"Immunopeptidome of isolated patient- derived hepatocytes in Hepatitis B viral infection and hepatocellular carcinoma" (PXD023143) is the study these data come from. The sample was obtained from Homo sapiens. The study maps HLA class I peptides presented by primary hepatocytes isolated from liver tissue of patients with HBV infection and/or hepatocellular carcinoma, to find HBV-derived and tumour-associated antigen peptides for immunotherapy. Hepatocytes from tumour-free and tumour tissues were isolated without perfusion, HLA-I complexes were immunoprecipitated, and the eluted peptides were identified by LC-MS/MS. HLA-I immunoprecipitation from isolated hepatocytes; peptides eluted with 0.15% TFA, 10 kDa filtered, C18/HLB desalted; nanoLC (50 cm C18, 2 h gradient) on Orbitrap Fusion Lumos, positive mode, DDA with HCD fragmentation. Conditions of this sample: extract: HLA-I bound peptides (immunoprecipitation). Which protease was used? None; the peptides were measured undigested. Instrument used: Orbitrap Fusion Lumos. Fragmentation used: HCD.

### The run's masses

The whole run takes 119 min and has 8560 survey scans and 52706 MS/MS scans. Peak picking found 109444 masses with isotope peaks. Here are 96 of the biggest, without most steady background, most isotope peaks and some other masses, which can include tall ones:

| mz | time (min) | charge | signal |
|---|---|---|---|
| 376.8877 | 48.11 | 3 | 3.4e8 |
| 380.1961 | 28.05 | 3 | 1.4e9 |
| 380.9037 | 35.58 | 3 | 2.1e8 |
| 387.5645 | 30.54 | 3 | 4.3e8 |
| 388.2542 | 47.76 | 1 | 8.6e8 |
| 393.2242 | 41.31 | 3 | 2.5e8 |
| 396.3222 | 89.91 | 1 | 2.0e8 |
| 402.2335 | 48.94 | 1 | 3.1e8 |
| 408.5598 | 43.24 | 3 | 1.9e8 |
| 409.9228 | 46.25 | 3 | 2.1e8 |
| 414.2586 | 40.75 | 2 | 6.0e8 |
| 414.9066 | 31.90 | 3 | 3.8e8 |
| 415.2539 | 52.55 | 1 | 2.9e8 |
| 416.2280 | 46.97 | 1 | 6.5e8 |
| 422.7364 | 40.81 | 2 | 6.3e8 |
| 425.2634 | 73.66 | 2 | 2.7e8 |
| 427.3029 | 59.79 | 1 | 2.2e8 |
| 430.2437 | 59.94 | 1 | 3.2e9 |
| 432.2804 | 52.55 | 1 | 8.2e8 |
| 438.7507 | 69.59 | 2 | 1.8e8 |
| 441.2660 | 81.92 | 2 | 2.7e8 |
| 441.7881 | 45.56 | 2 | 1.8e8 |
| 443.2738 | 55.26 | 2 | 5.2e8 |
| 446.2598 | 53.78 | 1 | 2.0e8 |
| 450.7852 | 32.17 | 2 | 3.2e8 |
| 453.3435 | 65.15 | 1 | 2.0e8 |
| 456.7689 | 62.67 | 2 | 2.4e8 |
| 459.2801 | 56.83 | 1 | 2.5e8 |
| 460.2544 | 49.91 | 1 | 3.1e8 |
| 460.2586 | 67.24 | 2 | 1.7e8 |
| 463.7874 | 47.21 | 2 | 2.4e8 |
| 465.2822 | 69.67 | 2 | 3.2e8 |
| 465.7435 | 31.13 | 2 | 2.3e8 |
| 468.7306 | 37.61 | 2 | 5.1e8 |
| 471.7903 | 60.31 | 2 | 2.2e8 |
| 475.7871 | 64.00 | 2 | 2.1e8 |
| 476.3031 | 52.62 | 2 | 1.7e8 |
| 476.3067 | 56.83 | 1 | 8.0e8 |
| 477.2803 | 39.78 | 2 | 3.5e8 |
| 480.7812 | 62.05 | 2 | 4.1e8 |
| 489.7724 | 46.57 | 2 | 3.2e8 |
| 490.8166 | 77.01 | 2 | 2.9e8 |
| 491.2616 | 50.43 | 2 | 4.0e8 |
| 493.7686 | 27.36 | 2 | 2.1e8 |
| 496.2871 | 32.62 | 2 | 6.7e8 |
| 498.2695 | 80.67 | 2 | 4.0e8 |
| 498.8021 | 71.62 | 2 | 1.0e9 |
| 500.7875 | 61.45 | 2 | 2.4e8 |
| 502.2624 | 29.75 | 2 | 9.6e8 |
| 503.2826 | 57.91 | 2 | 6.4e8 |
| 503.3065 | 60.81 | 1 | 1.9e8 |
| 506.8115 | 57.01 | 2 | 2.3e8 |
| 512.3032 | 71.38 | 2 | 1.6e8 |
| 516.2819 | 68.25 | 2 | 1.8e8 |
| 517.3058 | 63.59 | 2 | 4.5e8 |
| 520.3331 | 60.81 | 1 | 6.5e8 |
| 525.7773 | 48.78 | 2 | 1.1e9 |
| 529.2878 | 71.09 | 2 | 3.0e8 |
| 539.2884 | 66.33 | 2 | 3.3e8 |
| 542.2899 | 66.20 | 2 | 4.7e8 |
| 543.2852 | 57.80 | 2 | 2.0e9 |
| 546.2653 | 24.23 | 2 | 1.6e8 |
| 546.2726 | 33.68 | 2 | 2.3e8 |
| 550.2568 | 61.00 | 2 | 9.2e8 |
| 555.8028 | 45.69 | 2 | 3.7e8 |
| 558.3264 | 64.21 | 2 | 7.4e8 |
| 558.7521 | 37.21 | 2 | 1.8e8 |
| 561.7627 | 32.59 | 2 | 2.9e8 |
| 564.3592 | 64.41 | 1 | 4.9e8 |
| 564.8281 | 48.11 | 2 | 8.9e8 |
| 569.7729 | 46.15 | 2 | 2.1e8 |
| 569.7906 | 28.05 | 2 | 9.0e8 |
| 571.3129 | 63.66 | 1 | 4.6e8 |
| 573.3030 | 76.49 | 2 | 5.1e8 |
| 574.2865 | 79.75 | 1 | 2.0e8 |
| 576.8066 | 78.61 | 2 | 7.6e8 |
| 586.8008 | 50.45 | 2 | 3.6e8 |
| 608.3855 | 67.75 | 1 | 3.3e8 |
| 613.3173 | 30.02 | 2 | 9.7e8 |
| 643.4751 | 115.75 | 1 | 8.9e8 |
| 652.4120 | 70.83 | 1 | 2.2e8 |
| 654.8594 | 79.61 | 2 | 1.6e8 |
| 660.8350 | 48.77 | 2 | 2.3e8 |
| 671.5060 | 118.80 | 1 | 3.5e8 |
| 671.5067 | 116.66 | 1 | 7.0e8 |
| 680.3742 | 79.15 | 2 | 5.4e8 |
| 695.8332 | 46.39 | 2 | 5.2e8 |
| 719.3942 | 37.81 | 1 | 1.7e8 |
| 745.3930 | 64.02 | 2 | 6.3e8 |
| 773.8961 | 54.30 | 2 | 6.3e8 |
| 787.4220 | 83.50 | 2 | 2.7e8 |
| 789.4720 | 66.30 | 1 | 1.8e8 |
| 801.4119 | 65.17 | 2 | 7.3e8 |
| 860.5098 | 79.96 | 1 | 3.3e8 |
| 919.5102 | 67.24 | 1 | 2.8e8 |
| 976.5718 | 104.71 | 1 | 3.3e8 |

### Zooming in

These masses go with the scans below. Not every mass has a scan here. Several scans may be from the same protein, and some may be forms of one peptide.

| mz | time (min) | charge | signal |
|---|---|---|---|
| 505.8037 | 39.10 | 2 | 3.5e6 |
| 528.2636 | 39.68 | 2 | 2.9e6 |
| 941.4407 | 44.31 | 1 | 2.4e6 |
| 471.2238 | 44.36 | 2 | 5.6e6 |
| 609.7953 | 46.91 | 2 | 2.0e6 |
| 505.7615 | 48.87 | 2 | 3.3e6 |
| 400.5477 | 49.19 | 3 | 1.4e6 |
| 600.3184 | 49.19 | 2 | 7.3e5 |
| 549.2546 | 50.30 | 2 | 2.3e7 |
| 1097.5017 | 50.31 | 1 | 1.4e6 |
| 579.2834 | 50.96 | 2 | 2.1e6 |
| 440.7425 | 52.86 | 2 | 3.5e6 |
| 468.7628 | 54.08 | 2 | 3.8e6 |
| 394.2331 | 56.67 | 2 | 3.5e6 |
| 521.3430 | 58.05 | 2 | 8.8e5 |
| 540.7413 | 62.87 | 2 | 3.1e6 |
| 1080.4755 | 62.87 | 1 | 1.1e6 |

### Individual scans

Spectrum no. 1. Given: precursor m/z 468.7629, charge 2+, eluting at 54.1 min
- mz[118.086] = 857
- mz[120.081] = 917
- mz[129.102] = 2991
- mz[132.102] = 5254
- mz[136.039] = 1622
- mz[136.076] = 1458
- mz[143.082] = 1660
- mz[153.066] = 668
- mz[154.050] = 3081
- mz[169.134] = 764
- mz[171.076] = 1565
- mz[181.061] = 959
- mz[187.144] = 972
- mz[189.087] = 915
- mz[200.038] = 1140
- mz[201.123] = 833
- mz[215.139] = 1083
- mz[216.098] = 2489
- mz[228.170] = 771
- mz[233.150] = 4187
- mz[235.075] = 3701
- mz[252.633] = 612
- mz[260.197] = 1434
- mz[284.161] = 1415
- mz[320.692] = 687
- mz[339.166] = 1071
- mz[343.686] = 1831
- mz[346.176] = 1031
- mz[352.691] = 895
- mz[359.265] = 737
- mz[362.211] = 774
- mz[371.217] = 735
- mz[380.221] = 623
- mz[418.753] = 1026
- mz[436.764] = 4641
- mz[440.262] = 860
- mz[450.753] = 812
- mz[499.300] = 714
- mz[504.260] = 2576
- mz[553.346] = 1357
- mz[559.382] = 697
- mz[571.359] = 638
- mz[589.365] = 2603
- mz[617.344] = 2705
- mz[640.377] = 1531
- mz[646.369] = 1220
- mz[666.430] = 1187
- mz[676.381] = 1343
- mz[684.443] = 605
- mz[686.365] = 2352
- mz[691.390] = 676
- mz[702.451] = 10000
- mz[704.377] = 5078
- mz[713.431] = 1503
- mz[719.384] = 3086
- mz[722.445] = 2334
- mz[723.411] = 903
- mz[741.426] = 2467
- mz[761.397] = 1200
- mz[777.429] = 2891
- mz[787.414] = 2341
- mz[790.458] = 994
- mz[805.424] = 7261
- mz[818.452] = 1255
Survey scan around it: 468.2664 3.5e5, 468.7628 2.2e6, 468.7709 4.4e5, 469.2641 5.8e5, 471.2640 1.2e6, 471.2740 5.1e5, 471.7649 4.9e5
Peptide: SM(+15.99)LRISTI (0.99)
From: Centrosomal protein of 192 kDa (CEP192, Q8TEP8)
Peak annotations: {"y6+": 702.451, "b7+": 805.424, "y1+": 132.102, "b6+": 704.377, "precursor-CH4SO++": 436.764, "y2+": 233.150, "b2+": 235.075, "a7+": 777.429, "b5+": 617.344, "y5+": 589.365, "b4+": 504.260, "b7-CH4SO+": 741.426, "b6-H2O+": 686.365, "b7-H2O+": 787.414, "b6-H2O++": 343.686, "b2-CH4SO+": 171.076, "b6-CH4SO+": 640.377, "b3-CH4SO+": 284.161, "b5-CH4SO+": 553.346, "a6+": 676.381, "y2-H2O+": 215.139, "int. ST": 189.087, "b6++": 352.691, "b4-CH4SO+": 440.262, "int. IS": 201.123, "y5-H2O+": 571.359, "b4++": 252.633, "y6-H2O+": 684.443}

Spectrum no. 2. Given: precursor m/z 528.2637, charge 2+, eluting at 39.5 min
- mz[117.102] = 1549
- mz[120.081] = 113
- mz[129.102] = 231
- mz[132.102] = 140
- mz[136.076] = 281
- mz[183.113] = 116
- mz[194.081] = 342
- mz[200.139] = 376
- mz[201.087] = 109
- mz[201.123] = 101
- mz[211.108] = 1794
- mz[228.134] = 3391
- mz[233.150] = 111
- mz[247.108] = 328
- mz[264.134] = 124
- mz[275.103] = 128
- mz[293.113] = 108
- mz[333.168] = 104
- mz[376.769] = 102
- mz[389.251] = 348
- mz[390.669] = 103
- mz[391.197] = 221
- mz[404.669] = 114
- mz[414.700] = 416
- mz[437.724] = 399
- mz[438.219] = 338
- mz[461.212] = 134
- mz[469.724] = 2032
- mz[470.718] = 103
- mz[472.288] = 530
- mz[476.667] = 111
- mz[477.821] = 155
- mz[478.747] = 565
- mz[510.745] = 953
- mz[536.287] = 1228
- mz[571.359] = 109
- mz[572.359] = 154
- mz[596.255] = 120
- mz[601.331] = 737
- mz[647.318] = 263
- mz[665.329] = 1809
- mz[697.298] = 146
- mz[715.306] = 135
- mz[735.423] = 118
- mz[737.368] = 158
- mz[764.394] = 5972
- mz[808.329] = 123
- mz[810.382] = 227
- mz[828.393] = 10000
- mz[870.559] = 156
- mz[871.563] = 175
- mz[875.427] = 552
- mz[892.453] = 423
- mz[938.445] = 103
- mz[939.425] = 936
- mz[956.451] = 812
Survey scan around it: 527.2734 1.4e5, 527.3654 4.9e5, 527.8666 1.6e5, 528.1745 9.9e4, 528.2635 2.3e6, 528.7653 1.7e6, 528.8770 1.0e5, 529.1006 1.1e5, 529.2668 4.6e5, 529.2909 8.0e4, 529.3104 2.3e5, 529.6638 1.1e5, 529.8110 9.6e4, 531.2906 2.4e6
Peptide: VQYEM(+15.99)RTL (0.99)
From: Small ribosomal subunit protein uS10m (MRPS10, P82664)
Peak annotations: {"y6+": 828.393, "y6-CH4SO+": 764.394, "b2+": 228.134, "y7-H2O++": 469.724, "y5+": 665.329, "b2-NH3+": 211.108, "y4+": 536.287, "y7-NH3+": 939.425, "y7+": 956.451, "y5-CH4SO+": 601.331, "y4-CH4SO+": 472.288, "y7-CH4SO+": 892.453, "y6++": 414.700, "a2+": 200.139, "y3+": 389.251, "immonium Y": 136.076, "y5-H2O+": 647.318, "y6-H2O+": 810.382, "b3+": 391.197, "y1+": 132.102, "int. YE-H2O": 275.103, "y2+": 233.150, "int. YE": 293.113, "y5++": 333.168, "y7-H2O+": 938.445}

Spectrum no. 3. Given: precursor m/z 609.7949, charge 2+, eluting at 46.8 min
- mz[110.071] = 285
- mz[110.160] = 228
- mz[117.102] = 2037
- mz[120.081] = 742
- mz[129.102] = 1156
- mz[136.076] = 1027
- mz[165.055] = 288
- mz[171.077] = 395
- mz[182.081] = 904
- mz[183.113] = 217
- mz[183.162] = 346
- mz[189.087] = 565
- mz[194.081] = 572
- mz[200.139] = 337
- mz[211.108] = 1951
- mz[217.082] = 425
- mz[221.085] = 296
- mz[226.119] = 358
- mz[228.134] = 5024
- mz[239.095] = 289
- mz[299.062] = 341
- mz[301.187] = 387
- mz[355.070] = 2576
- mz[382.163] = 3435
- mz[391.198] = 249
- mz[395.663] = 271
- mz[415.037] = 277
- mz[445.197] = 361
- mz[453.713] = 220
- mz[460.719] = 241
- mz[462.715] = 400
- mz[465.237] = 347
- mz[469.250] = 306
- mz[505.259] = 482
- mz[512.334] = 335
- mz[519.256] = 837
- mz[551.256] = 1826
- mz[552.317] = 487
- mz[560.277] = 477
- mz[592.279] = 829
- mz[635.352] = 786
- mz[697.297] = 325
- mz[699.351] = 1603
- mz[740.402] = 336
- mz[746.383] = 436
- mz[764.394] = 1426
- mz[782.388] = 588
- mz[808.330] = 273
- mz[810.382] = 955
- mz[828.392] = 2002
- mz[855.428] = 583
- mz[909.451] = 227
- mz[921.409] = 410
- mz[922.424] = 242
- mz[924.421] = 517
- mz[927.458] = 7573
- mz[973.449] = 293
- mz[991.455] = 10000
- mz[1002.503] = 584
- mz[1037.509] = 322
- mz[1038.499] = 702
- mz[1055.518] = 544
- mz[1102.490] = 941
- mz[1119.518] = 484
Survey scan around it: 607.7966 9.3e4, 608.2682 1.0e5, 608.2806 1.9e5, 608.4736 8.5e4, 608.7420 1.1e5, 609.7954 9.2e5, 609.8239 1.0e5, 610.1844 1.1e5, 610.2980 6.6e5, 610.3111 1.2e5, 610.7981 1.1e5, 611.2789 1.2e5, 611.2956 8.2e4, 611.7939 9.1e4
Against scan 2, the neutral mass is about 163.06 Da heavier. Recurring here: scan 2's b2+ and b3+. Moved by the same mass: scan 2's y3+ to 552.317 (y4+ here), y4+ to 699.351 (y5+ here), y5+ to 828.392 (y6+ here), y6+ to 991.455 (y7+ here), y7+ to 1119.518 (y8+ here).
Peptide: VQYEM(+15.99)RTLY (0.99)
From: Small ribosomal subunit protein uS10m (MRPS10, P82664)
Peak annotations: {"y7+": 991.455, "y7-CH4SO+": 927.458, "b2+": 228.134, "y6+": 828.392, "b2-NH3+": 211.108, "y8-H2O++": 551.256, "y5+": 699.351, "y6-CH4SO+": 764.394, "immonium Y": 136.076, "y6-H2O+": 810.382, "y8-NH3+": 1102.490, "y1+": 182.081, "b8++": 519.256, "y5-CH4SO+": 635.352, "y8-CH4SO+": 1055.518, "b7+": 924.421, "y4+": 552.317, "y8+": 1119.518, "b7++": 462.715, "a2+": 200.139, "b8+": 1037.509, "y7-H2O+": 973.449, "b3+": 391.198, "b7-H2O++": 453.713}

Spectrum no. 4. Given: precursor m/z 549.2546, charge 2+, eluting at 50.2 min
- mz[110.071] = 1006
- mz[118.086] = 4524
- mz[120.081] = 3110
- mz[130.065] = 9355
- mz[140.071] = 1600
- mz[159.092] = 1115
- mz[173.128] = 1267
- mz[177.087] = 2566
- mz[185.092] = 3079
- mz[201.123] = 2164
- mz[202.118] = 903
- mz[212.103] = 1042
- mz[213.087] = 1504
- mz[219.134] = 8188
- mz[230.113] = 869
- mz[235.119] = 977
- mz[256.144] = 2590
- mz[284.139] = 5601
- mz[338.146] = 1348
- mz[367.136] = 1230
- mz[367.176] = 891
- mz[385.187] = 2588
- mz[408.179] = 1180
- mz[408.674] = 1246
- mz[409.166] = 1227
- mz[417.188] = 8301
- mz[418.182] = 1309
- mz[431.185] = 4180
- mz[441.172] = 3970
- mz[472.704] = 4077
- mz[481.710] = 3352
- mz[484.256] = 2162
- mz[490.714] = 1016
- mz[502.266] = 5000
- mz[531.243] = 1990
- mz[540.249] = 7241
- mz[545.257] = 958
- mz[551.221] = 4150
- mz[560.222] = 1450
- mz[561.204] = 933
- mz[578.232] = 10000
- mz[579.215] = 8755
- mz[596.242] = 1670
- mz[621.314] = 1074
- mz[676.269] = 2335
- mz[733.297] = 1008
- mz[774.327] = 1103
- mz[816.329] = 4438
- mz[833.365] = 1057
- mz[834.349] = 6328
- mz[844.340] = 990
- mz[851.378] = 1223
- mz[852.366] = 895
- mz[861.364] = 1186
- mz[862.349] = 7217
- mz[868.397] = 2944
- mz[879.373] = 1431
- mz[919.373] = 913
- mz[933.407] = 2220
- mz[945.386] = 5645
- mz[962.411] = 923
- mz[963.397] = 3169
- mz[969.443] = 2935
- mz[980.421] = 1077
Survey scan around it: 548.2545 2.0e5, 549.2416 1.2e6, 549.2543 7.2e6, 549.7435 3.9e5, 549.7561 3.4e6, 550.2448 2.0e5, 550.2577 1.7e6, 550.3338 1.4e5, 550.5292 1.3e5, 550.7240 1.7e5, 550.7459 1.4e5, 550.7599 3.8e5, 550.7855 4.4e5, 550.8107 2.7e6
Peptide: QTNDHPWTV (0.99)
From: C3a anaphylatoxin chemotactic receptor (C3AR1, Q16581)
Peak annotations: {"b5-H2O+": 578.232, "b5-NH3+": 579.215, "y2+": 219.134, "precursor-H2O++": 540.249, "b7-NH3+": 862.349, "int. PW": 284.139, "y4+": 502.266, "y1+": 118.086, "b7-H2O++": 431.185, "b4-H2O+": 441.172, "b8-H2O++": 481.710, "b8-NH3+": 963.397, "y7+": 868.397, "y8+": 969.443, "int. PW-CO": 256.144, "int. PWT": 385.187, "b6-NH3+": 676.269, "y2-H2O+": 201.123, "y4-H2O+": 484.256, "b5+": 596.242, "b2-NH3+": 213.087, "b7+": 879.373, "b6-H2O++": 338.146, "int. NDH": 367.136, "a7+": 851.378, "b7-H2O+": 861.364, "immonium W": 159.092, "b8+": 980.421, "y5-H2O+": 621.314, "b2-H2O+": 212.103, "b8++": 490.714, "immonium H": 110.071, "int. HP": 235.119, "b8-H2O+": 962.411, "a2+": 202.118, "int. PWT-H2O": 367.176, "b2+": 230.113}

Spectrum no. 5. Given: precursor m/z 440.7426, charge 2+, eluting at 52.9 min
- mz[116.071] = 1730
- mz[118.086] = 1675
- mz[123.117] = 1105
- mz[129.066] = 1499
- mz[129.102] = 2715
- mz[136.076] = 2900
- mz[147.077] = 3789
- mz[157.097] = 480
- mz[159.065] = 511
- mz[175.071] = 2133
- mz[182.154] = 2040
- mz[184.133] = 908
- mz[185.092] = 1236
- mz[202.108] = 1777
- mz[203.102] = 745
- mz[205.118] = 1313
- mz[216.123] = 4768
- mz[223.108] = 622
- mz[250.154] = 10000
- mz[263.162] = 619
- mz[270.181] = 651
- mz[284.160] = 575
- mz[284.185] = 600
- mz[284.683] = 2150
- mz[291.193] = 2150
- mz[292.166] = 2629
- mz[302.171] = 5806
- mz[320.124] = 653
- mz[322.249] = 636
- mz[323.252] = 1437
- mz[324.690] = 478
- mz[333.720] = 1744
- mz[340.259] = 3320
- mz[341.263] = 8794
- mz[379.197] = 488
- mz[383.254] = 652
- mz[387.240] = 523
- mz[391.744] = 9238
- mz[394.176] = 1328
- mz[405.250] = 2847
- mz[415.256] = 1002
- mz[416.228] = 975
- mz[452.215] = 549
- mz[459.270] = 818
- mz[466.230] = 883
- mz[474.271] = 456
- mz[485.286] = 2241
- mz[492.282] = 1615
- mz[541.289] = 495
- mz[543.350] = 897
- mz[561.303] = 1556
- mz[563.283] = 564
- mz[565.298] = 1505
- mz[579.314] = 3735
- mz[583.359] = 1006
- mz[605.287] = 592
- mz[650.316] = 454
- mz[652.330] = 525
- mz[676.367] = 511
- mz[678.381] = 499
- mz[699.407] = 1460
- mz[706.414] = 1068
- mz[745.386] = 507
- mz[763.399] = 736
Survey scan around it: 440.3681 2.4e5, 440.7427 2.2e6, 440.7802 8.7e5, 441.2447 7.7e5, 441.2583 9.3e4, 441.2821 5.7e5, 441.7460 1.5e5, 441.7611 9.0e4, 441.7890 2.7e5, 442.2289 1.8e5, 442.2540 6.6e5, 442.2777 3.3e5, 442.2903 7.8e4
Peptide: SSYKIPSV (0.99)
From: Protein furry homolog-like (FRYL, O94915)
Peak annotations: {"y3+": 302.171, "a2+": 147.077, "b5+": 579.314, "immonium Y": 136.076, "int. YKI": 405.250, "b2+": 175.071, "y1+": 118.086, "int. SYKI": 492.282, "b5-H2O+": 561.303, "y2+": 205.118, "y6+": 706.414, "y4+": 415.256, "y5+": 543.350, "b4+": 466.230, "b7+": 763.399, "b3-H2O+": 320.124, "y3-H2O+": 284.160, "b6+": 676.367, "b7-H2O+": 745.386, "int. SYK": 379.197}

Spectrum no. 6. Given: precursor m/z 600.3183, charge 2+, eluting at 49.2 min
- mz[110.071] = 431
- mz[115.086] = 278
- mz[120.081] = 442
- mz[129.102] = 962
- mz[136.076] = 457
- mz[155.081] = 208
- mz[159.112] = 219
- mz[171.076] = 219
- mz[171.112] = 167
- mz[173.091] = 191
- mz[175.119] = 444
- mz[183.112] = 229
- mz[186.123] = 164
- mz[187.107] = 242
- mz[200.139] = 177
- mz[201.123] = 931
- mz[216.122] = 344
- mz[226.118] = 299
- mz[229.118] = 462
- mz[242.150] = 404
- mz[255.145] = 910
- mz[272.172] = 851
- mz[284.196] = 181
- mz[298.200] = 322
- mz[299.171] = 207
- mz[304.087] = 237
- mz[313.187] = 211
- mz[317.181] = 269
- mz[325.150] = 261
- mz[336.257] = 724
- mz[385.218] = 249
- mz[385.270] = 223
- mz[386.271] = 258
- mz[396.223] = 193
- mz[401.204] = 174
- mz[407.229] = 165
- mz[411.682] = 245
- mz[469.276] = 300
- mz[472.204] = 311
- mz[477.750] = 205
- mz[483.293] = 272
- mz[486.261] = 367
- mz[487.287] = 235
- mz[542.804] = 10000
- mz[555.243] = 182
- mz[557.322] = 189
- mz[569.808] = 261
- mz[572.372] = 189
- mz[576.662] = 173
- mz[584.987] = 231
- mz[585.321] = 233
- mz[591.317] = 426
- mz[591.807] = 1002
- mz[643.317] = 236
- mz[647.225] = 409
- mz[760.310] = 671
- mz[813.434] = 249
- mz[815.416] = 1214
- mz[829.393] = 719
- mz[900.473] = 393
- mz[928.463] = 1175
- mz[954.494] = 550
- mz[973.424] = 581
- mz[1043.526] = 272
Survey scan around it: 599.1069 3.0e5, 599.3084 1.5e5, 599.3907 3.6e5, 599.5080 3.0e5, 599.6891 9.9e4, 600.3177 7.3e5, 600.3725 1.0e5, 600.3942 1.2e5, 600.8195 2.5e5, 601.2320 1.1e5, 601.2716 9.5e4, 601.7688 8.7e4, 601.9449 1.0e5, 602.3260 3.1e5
Peptide: DLRGSNWVPR (0.99)
From: Eukaryotic translation initiation factor 4 gamma 1 (EIF4G1, Q04637)
Peak annotations: {"y9++": 542.804, "y7+": 815.416, "b8+": 928.463, "precursor-NH3++": 591.807, "a2+": 201.123, "y2-NH3+": 255.145, "y2+": 272.172, "b7+": 829.393, "y8-NH3+": 954.494, "b2+": 229.118, "y1+": 175.119, "precursor-H2O++": 591.317, "a8+": 900.473, "y8++": 486.261, "b3+": 385.218, "b6+": 643.317, "y8-NH3++": 477.750, "y4+": 557.322}

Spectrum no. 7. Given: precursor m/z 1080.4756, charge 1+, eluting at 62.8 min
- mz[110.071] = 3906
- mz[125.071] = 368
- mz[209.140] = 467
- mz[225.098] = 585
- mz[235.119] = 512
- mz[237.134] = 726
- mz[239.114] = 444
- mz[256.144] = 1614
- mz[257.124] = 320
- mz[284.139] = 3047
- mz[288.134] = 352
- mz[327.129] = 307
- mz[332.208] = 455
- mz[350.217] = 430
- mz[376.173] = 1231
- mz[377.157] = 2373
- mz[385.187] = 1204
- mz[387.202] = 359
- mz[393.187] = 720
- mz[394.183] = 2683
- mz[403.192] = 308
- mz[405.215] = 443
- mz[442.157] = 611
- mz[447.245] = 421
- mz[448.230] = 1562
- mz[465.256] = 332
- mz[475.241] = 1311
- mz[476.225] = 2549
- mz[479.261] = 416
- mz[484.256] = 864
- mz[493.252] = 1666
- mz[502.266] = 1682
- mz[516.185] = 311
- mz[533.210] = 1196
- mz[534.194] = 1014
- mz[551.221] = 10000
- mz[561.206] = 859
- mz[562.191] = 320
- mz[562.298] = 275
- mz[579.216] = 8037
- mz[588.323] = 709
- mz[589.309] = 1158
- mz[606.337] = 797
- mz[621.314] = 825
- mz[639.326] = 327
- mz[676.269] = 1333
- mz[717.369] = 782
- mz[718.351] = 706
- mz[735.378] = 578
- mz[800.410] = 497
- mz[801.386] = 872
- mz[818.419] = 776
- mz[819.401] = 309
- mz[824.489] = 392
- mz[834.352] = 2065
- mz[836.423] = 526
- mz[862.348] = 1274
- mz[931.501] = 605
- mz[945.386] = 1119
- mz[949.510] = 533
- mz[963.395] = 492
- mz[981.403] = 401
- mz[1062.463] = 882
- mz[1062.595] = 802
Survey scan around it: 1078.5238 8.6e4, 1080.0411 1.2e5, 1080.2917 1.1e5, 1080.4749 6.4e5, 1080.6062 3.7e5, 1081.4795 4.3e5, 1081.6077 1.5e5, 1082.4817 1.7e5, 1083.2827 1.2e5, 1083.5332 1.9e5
Relative to scan 4, this peptide measures about 17.03 Da lighter. Shared peaks include that scan's y4+. Moved by the same mass: that scan's b5+ to 579.216, b7+ to 862.348, b8+ to 963.395.
Peptide: (-17.03)-QTNDHPWTV (0.99)
From: C3a anaphylatoxin chemotactic receptor (C3AR1, Q16581)
Peak annotations: {"a5+": 551.221, "b5+": 579.216, "immonium H": 110.071, "a7+": 834.352, "y4+": 502.266, "b6+": 676.269, "b7+": 862.348, "int. PWT": 385.187, "b8-H2O+": 945.386, "precursor-H2O+": 1062.463, "y4-H2O+": 484.256, "b5-H2O+": 561.206, "y5-H2O+": 621.314, "b4+": 442.157, "b8+": 963.395, "y3+": 405.215, "y3-H2O+": 387.202, "y5+": 639.326, "b5-NH3+": 562.191, "b3+": 327.129}

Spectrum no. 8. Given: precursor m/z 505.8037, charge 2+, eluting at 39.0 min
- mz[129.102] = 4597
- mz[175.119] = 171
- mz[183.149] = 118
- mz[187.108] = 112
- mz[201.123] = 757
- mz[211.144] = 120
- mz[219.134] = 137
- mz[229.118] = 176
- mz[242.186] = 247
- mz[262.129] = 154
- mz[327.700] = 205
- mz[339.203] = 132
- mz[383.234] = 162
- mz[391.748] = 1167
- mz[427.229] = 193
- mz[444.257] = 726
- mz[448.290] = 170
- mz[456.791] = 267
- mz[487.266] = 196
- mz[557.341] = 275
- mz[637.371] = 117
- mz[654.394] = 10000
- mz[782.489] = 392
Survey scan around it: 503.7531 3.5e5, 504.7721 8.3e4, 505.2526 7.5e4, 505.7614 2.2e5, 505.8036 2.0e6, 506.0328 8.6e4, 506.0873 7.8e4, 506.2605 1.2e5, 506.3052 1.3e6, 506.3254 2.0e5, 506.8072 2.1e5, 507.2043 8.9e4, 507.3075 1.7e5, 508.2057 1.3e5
Peptide: DLKPLPTAR (0.99)
From: Protein furry homolog-like (FRYL, O94915)
Peak annotations: {"y6+": 654.394, "y7++": 391.748, "a2+": 201.123, "y4+": 444.257, "y7+": 782.489, "y5+": 557.341, "int. LK": 242.186, "y6++": 327.700, "y4-NH3+": 427.229, "b2+": 229.118, "y1+": 175.119, "y8++": 448.290, "b3-H2O+": 339.203, "int. PL": 211.144, "int. PL-CO": 183.149, "y6-NH3+": 637.371}

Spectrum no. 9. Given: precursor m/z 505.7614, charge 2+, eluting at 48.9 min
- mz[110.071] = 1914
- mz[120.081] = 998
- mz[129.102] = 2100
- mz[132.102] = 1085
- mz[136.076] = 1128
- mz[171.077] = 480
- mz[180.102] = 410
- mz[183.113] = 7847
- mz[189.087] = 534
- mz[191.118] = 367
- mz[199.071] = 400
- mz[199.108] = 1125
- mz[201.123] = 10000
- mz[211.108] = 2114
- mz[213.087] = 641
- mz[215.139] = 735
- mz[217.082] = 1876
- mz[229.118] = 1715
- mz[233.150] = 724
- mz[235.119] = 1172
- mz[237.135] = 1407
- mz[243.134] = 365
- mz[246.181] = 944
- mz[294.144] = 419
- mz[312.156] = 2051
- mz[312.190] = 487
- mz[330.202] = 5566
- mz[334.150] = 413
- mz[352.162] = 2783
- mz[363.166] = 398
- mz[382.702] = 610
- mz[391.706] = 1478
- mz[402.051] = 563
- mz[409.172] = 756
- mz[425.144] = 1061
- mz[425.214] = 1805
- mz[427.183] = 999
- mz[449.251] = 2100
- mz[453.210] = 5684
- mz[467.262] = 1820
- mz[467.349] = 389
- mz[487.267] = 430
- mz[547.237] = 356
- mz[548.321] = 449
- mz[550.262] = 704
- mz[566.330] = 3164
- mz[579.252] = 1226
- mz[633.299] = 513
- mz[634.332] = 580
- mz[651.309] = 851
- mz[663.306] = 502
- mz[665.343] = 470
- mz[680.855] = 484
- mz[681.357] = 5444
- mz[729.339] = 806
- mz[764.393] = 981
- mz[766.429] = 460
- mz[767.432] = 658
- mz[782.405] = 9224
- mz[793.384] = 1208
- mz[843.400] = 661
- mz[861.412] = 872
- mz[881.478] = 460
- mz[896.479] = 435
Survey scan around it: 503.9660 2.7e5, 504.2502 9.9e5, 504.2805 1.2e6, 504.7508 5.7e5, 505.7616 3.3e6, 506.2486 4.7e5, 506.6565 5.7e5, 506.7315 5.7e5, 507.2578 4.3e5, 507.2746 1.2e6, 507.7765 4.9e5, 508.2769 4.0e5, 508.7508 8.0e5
Peptide: EVTDVHPTL (0.99)
From: Protein furry homolog-like (FRYL, O94915)
Peak annotations: {"a2+": 201.123, "y7+": 782.405, "int. TDVH": 453.210, "y3+": 330.202, "y6+": 681.357, "y5+": 566.330, "int. DVH": 352.162, "b2-H2O+": 211.108, "y4-H2O+": 449.251, "b3-H2O+": 312.156, "immonium H": 110.071, "int. TD": 217.082, "y4+": 467.262, "b2+": 229.118, "y7++": 391.706, "int. VH": 237.135, "int. HP": 235.119, "int. PT": 199.108, "y1+": 132.102, "b4-H2O+": 427.183, "y7-H2O+": 764.393, "b8-H2O+": 861.412, "y2-H2O+": 215.139, "y2+": 233.150, "y7-H2O++": 382.702, "int. TD-CO": 189.087, "b6-H2O+": 663.306, "y3-H2O+": 312.190, "y8+": 881.478, "y5-H2O+": 548.321, "int. TD-H2O": 199.071}

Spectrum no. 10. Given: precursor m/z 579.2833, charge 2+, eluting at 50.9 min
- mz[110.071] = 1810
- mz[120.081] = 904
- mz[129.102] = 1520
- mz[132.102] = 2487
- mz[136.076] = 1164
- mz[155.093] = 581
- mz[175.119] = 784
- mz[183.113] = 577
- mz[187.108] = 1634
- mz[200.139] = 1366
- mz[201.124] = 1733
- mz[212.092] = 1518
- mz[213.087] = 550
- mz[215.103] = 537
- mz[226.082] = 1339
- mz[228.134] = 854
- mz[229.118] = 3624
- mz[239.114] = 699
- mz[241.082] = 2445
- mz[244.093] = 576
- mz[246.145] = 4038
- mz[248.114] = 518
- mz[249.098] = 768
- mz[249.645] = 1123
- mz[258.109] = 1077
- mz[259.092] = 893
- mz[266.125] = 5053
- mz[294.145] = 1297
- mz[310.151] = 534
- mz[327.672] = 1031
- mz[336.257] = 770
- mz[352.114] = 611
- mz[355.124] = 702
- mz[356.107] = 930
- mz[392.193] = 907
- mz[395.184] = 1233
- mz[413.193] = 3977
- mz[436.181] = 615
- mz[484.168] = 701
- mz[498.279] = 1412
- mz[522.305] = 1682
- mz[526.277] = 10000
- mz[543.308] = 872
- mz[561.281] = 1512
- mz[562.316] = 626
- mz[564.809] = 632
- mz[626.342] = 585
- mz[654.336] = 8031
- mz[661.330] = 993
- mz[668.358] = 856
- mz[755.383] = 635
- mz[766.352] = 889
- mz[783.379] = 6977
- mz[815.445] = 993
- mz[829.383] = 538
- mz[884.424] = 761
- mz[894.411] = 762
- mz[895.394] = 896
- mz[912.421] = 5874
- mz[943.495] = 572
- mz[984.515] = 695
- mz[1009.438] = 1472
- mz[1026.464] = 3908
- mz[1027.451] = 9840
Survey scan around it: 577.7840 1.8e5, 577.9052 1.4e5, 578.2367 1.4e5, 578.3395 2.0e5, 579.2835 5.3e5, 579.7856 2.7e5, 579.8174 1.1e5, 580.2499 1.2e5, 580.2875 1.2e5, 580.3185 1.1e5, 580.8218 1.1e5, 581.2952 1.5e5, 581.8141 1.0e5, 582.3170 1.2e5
Peptide: HQFIQEENI (0.99)
From: Centrosomal protein of 192 kDa (CEP192, Q8TEP8)
Peak annotations: {"b4+": 526.277, "b5+": 654.336, "b6+": 783.379, "b7+": 912.421, "b2+": 266.125, "y2+": 246.145, "b3+": 413.193, "b8+": 1026.464, "y2-NH3+": 229.118, "y1+": 132.102, "int. EE-H2O": 241.082, "immonium H": 110.071, "b8-NH3+": 1009.438, "a4+": 498.279, "int. EN-H2O": 226.082, "b3-H2O+": 395.184, "int. QE": 258.109, "b5++": 327.672, "b6++": 392.193, "immonium F": 120.081, "b7-NH3+": 895.394, "int. EE": 259.092, "b6-NH3+": 766.352, "y2-H2O+": 228.134, "b2-NH3+": 249.098, "b7-H2O+": 894.411, "a7+": 884.424, "a6+": 755.383, "a5+": 626.342, "int. EN": 244.093, "b2-H2O+": 248.114}

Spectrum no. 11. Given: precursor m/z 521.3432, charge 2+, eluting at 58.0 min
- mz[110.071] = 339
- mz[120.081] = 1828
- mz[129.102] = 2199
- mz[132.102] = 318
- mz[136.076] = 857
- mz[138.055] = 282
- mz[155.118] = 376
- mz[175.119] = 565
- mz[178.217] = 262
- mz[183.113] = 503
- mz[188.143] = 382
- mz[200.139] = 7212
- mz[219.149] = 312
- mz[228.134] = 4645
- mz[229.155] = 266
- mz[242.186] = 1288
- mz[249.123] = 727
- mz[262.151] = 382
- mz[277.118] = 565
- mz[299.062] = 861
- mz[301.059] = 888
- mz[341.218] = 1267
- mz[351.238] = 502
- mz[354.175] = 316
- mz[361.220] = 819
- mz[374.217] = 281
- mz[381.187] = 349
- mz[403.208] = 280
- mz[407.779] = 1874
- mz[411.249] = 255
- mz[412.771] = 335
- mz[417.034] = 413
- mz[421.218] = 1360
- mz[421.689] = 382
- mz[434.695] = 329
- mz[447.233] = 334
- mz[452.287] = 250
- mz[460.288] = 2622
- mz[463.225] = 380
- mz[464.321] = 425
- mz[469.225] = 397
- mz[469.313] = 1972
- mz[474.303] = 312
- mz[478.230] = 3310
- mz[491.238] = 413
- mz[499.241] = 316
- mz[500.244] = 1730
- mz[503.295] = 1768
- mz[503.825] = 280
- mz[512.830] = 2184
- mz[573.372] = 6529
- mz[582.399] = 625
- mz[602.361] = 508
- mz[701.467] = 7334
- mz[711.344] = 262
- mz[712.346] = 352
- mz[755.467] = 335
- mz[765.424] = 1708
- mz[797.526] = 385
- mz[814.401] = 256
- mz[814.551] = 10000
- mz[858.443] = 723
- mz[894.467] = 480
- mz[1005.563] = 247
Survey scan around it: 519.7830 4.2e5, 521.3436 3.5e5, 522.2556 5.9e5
Peptide: NILKLVVSR (0.99)
From: Protein furry homolog-like (FRYL, O94915) (or a close relative)
Peak annotations: {"y7+": 814.551, "y6+": 701.467, "a2+": 200.139, "y5+": 573.372, "b2+": 228.134, "y4+": 460.288, "precursor-NH3++": 512.830, "b4+": 469.313, "y7++": 407.779, "int. LK": 242.186, "b3+": 341.218, "y3+": 361.220, "b5+": 582.399, "y1+": 175.119, "y6++": 351.238, "y8++": 464.321, "y7-NH3+": 797.526, "y2+": 262.151, "b4-NH3+": 452.287}

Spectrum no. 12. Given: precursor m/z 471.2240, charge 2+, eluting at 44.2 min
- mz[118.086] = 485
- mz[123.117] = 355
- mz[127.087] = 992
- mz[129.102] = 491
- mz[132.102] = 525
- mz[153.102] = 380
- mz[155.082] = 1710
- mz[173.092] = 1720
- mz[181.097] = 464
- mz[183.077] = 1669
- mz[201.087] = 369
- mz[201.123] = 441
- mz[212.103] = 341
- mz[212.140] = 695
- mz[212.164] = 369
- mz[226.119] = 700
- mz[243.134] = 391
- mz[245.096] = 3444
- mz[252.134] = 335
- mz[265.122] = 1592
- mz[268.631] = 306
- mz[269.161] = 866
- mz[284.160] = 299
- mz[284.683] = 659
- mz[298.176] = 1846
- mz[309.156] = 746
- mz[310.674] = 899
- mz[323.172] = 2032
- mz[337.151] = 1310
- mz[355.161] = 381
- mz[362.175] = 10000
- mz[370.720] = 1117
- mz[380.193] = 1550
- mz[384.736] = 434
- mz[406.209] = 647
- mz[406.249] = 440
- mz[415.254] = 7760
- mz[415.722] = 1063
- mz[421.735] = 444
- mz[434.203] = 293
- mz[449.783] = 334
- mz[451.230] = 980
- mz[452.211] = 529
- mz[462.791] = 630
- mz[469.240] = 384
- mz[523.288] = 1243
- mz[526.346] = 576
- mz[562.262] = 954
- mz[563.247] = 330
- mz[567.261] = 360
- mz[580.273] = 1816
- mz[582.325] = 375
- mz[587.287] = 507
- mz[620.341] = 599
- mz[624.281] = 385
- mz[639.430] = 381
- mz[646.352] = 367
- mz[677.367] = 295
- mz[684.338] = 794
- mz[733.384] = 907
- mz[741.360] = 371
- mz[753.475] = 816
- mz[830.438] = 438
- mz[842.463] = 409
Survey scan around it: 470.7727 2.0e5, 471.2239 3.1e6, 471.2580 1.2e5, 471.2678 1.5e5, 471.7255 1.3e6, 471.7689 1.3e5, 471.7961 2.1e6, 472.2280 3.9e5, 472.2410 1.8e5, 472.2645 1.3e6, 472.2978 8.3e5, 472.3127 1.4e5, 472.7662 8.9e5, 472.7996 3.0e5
Peptide: EAGPPQPM(+15.99)V (0.99)
From: Pre-B-cell leukemia transcription factor-interacting protein 1 (PBXIP1, Q96AQ6)
Peak annotations: {"y3+": 362.175, "int. PPQ": 323.172, "y3-CH4SO+": 298.176, "b6+": 580.273, "a2+": 173.092, "b2-H2O+": 183.077, "y2+": 265.122, "int. GPPQ": 380.193, "b4-H2O+": 337.151, "y5-CH4SO+": 523.288, "b6-H2O+": 562.262, "y6+": 684.338, "int. AGP": 226.119, "y6-CH4SO+": 620.341, "b5+": 452.211, "y5+": 587.287, "y1+": 118.086, "y2-CH4SO+": 201.123, "b4+": 355.161, "y7+": 741.360, "b2+": 201.087, "int. PPQPM(+15.99)": 567.261, "int. GPP": 252.134, "b6-NH3+": 563.247, "b5-H2O+": 434.203}

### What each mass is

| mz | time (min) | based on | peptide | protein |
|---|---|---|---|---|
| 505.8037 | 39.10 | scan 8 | DLKPLPTAR | FRYL |
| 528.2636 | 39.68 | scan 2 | VQYEM(+15.99)RTL | MRPS10 |
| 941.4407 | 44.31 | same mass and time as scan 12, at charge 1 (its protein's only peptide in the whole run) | EAGPPQPM(+15.99)V | PBXIP1 (rests on one peptide) |
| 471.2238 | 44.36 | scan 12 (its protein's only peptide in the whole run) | EAGPPQPM(+15.99)V | PBXIP1 (rests on one peptide) |
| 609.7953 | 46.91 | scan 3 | VQYEM(+15.99)RTLY | MRPS10 |
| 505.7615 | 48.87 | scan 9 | EVTDVHPTL | FRYL |
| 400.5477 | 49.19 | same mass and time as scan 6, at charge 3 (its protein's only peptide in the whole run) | DLRGSNWVPR | EIF4G1 (rests on one peptide) |
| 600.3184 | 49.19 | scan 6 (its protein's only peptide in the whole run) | DLRGSNWVPR | EIF4G1 (rests on one peptide) |
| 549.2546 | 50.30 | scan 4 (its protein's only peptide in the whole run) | QTNDHPWTV | C3AR1 (rests on one peptide) |
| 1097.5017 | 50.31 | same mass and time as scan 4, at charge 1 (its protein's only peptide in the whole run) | QTNDHPWTV | C3AR1 (rests on one peptide) |
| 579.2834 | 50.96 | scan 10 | HQFIQEENI | CEP192 |
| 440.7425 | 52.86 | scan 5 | SSYKIPSV | FRYL |
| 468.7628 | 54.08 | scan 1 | SM(+15.99)LRISTI | CEP192 |
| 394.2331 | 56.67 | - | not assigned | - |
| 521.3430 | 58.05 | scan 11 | NILKLVVSR | FRYL (or a close relative) |
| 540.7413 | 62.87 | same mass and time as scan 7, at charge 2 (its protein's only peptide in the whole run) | (-17.03)-QTNDHPWTV | C3AR1 (rests on one peptide) |
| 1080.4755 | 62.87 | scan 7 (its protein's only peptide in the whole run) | (-17.03)-QTNDHPWTV | C3AR1 (rests on one peptide) |

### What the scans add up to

- Scans 1 and 10: 2 peptides of Centrosomal protein of 192 kDa (CEP192, Q8TEP8). These scans cover residues 529-537 and 711-718 of its 2537 residues.
- Scans 2 and 3: 2 peptides of Small ribosomal subunit protein uS10m (MRPS10, P82664). These scans cover residues 132-140 of its 201 residues.
- Scans 5, 8, 9 and 11: 4 peptides of Protein furry homolog-like (FRYL, O94915). These scans cover residues 625-633, 1320-1328, 1469-1476 and 2244-2252 of its 3013 residues. 1 of the peptides could also come from a close relative.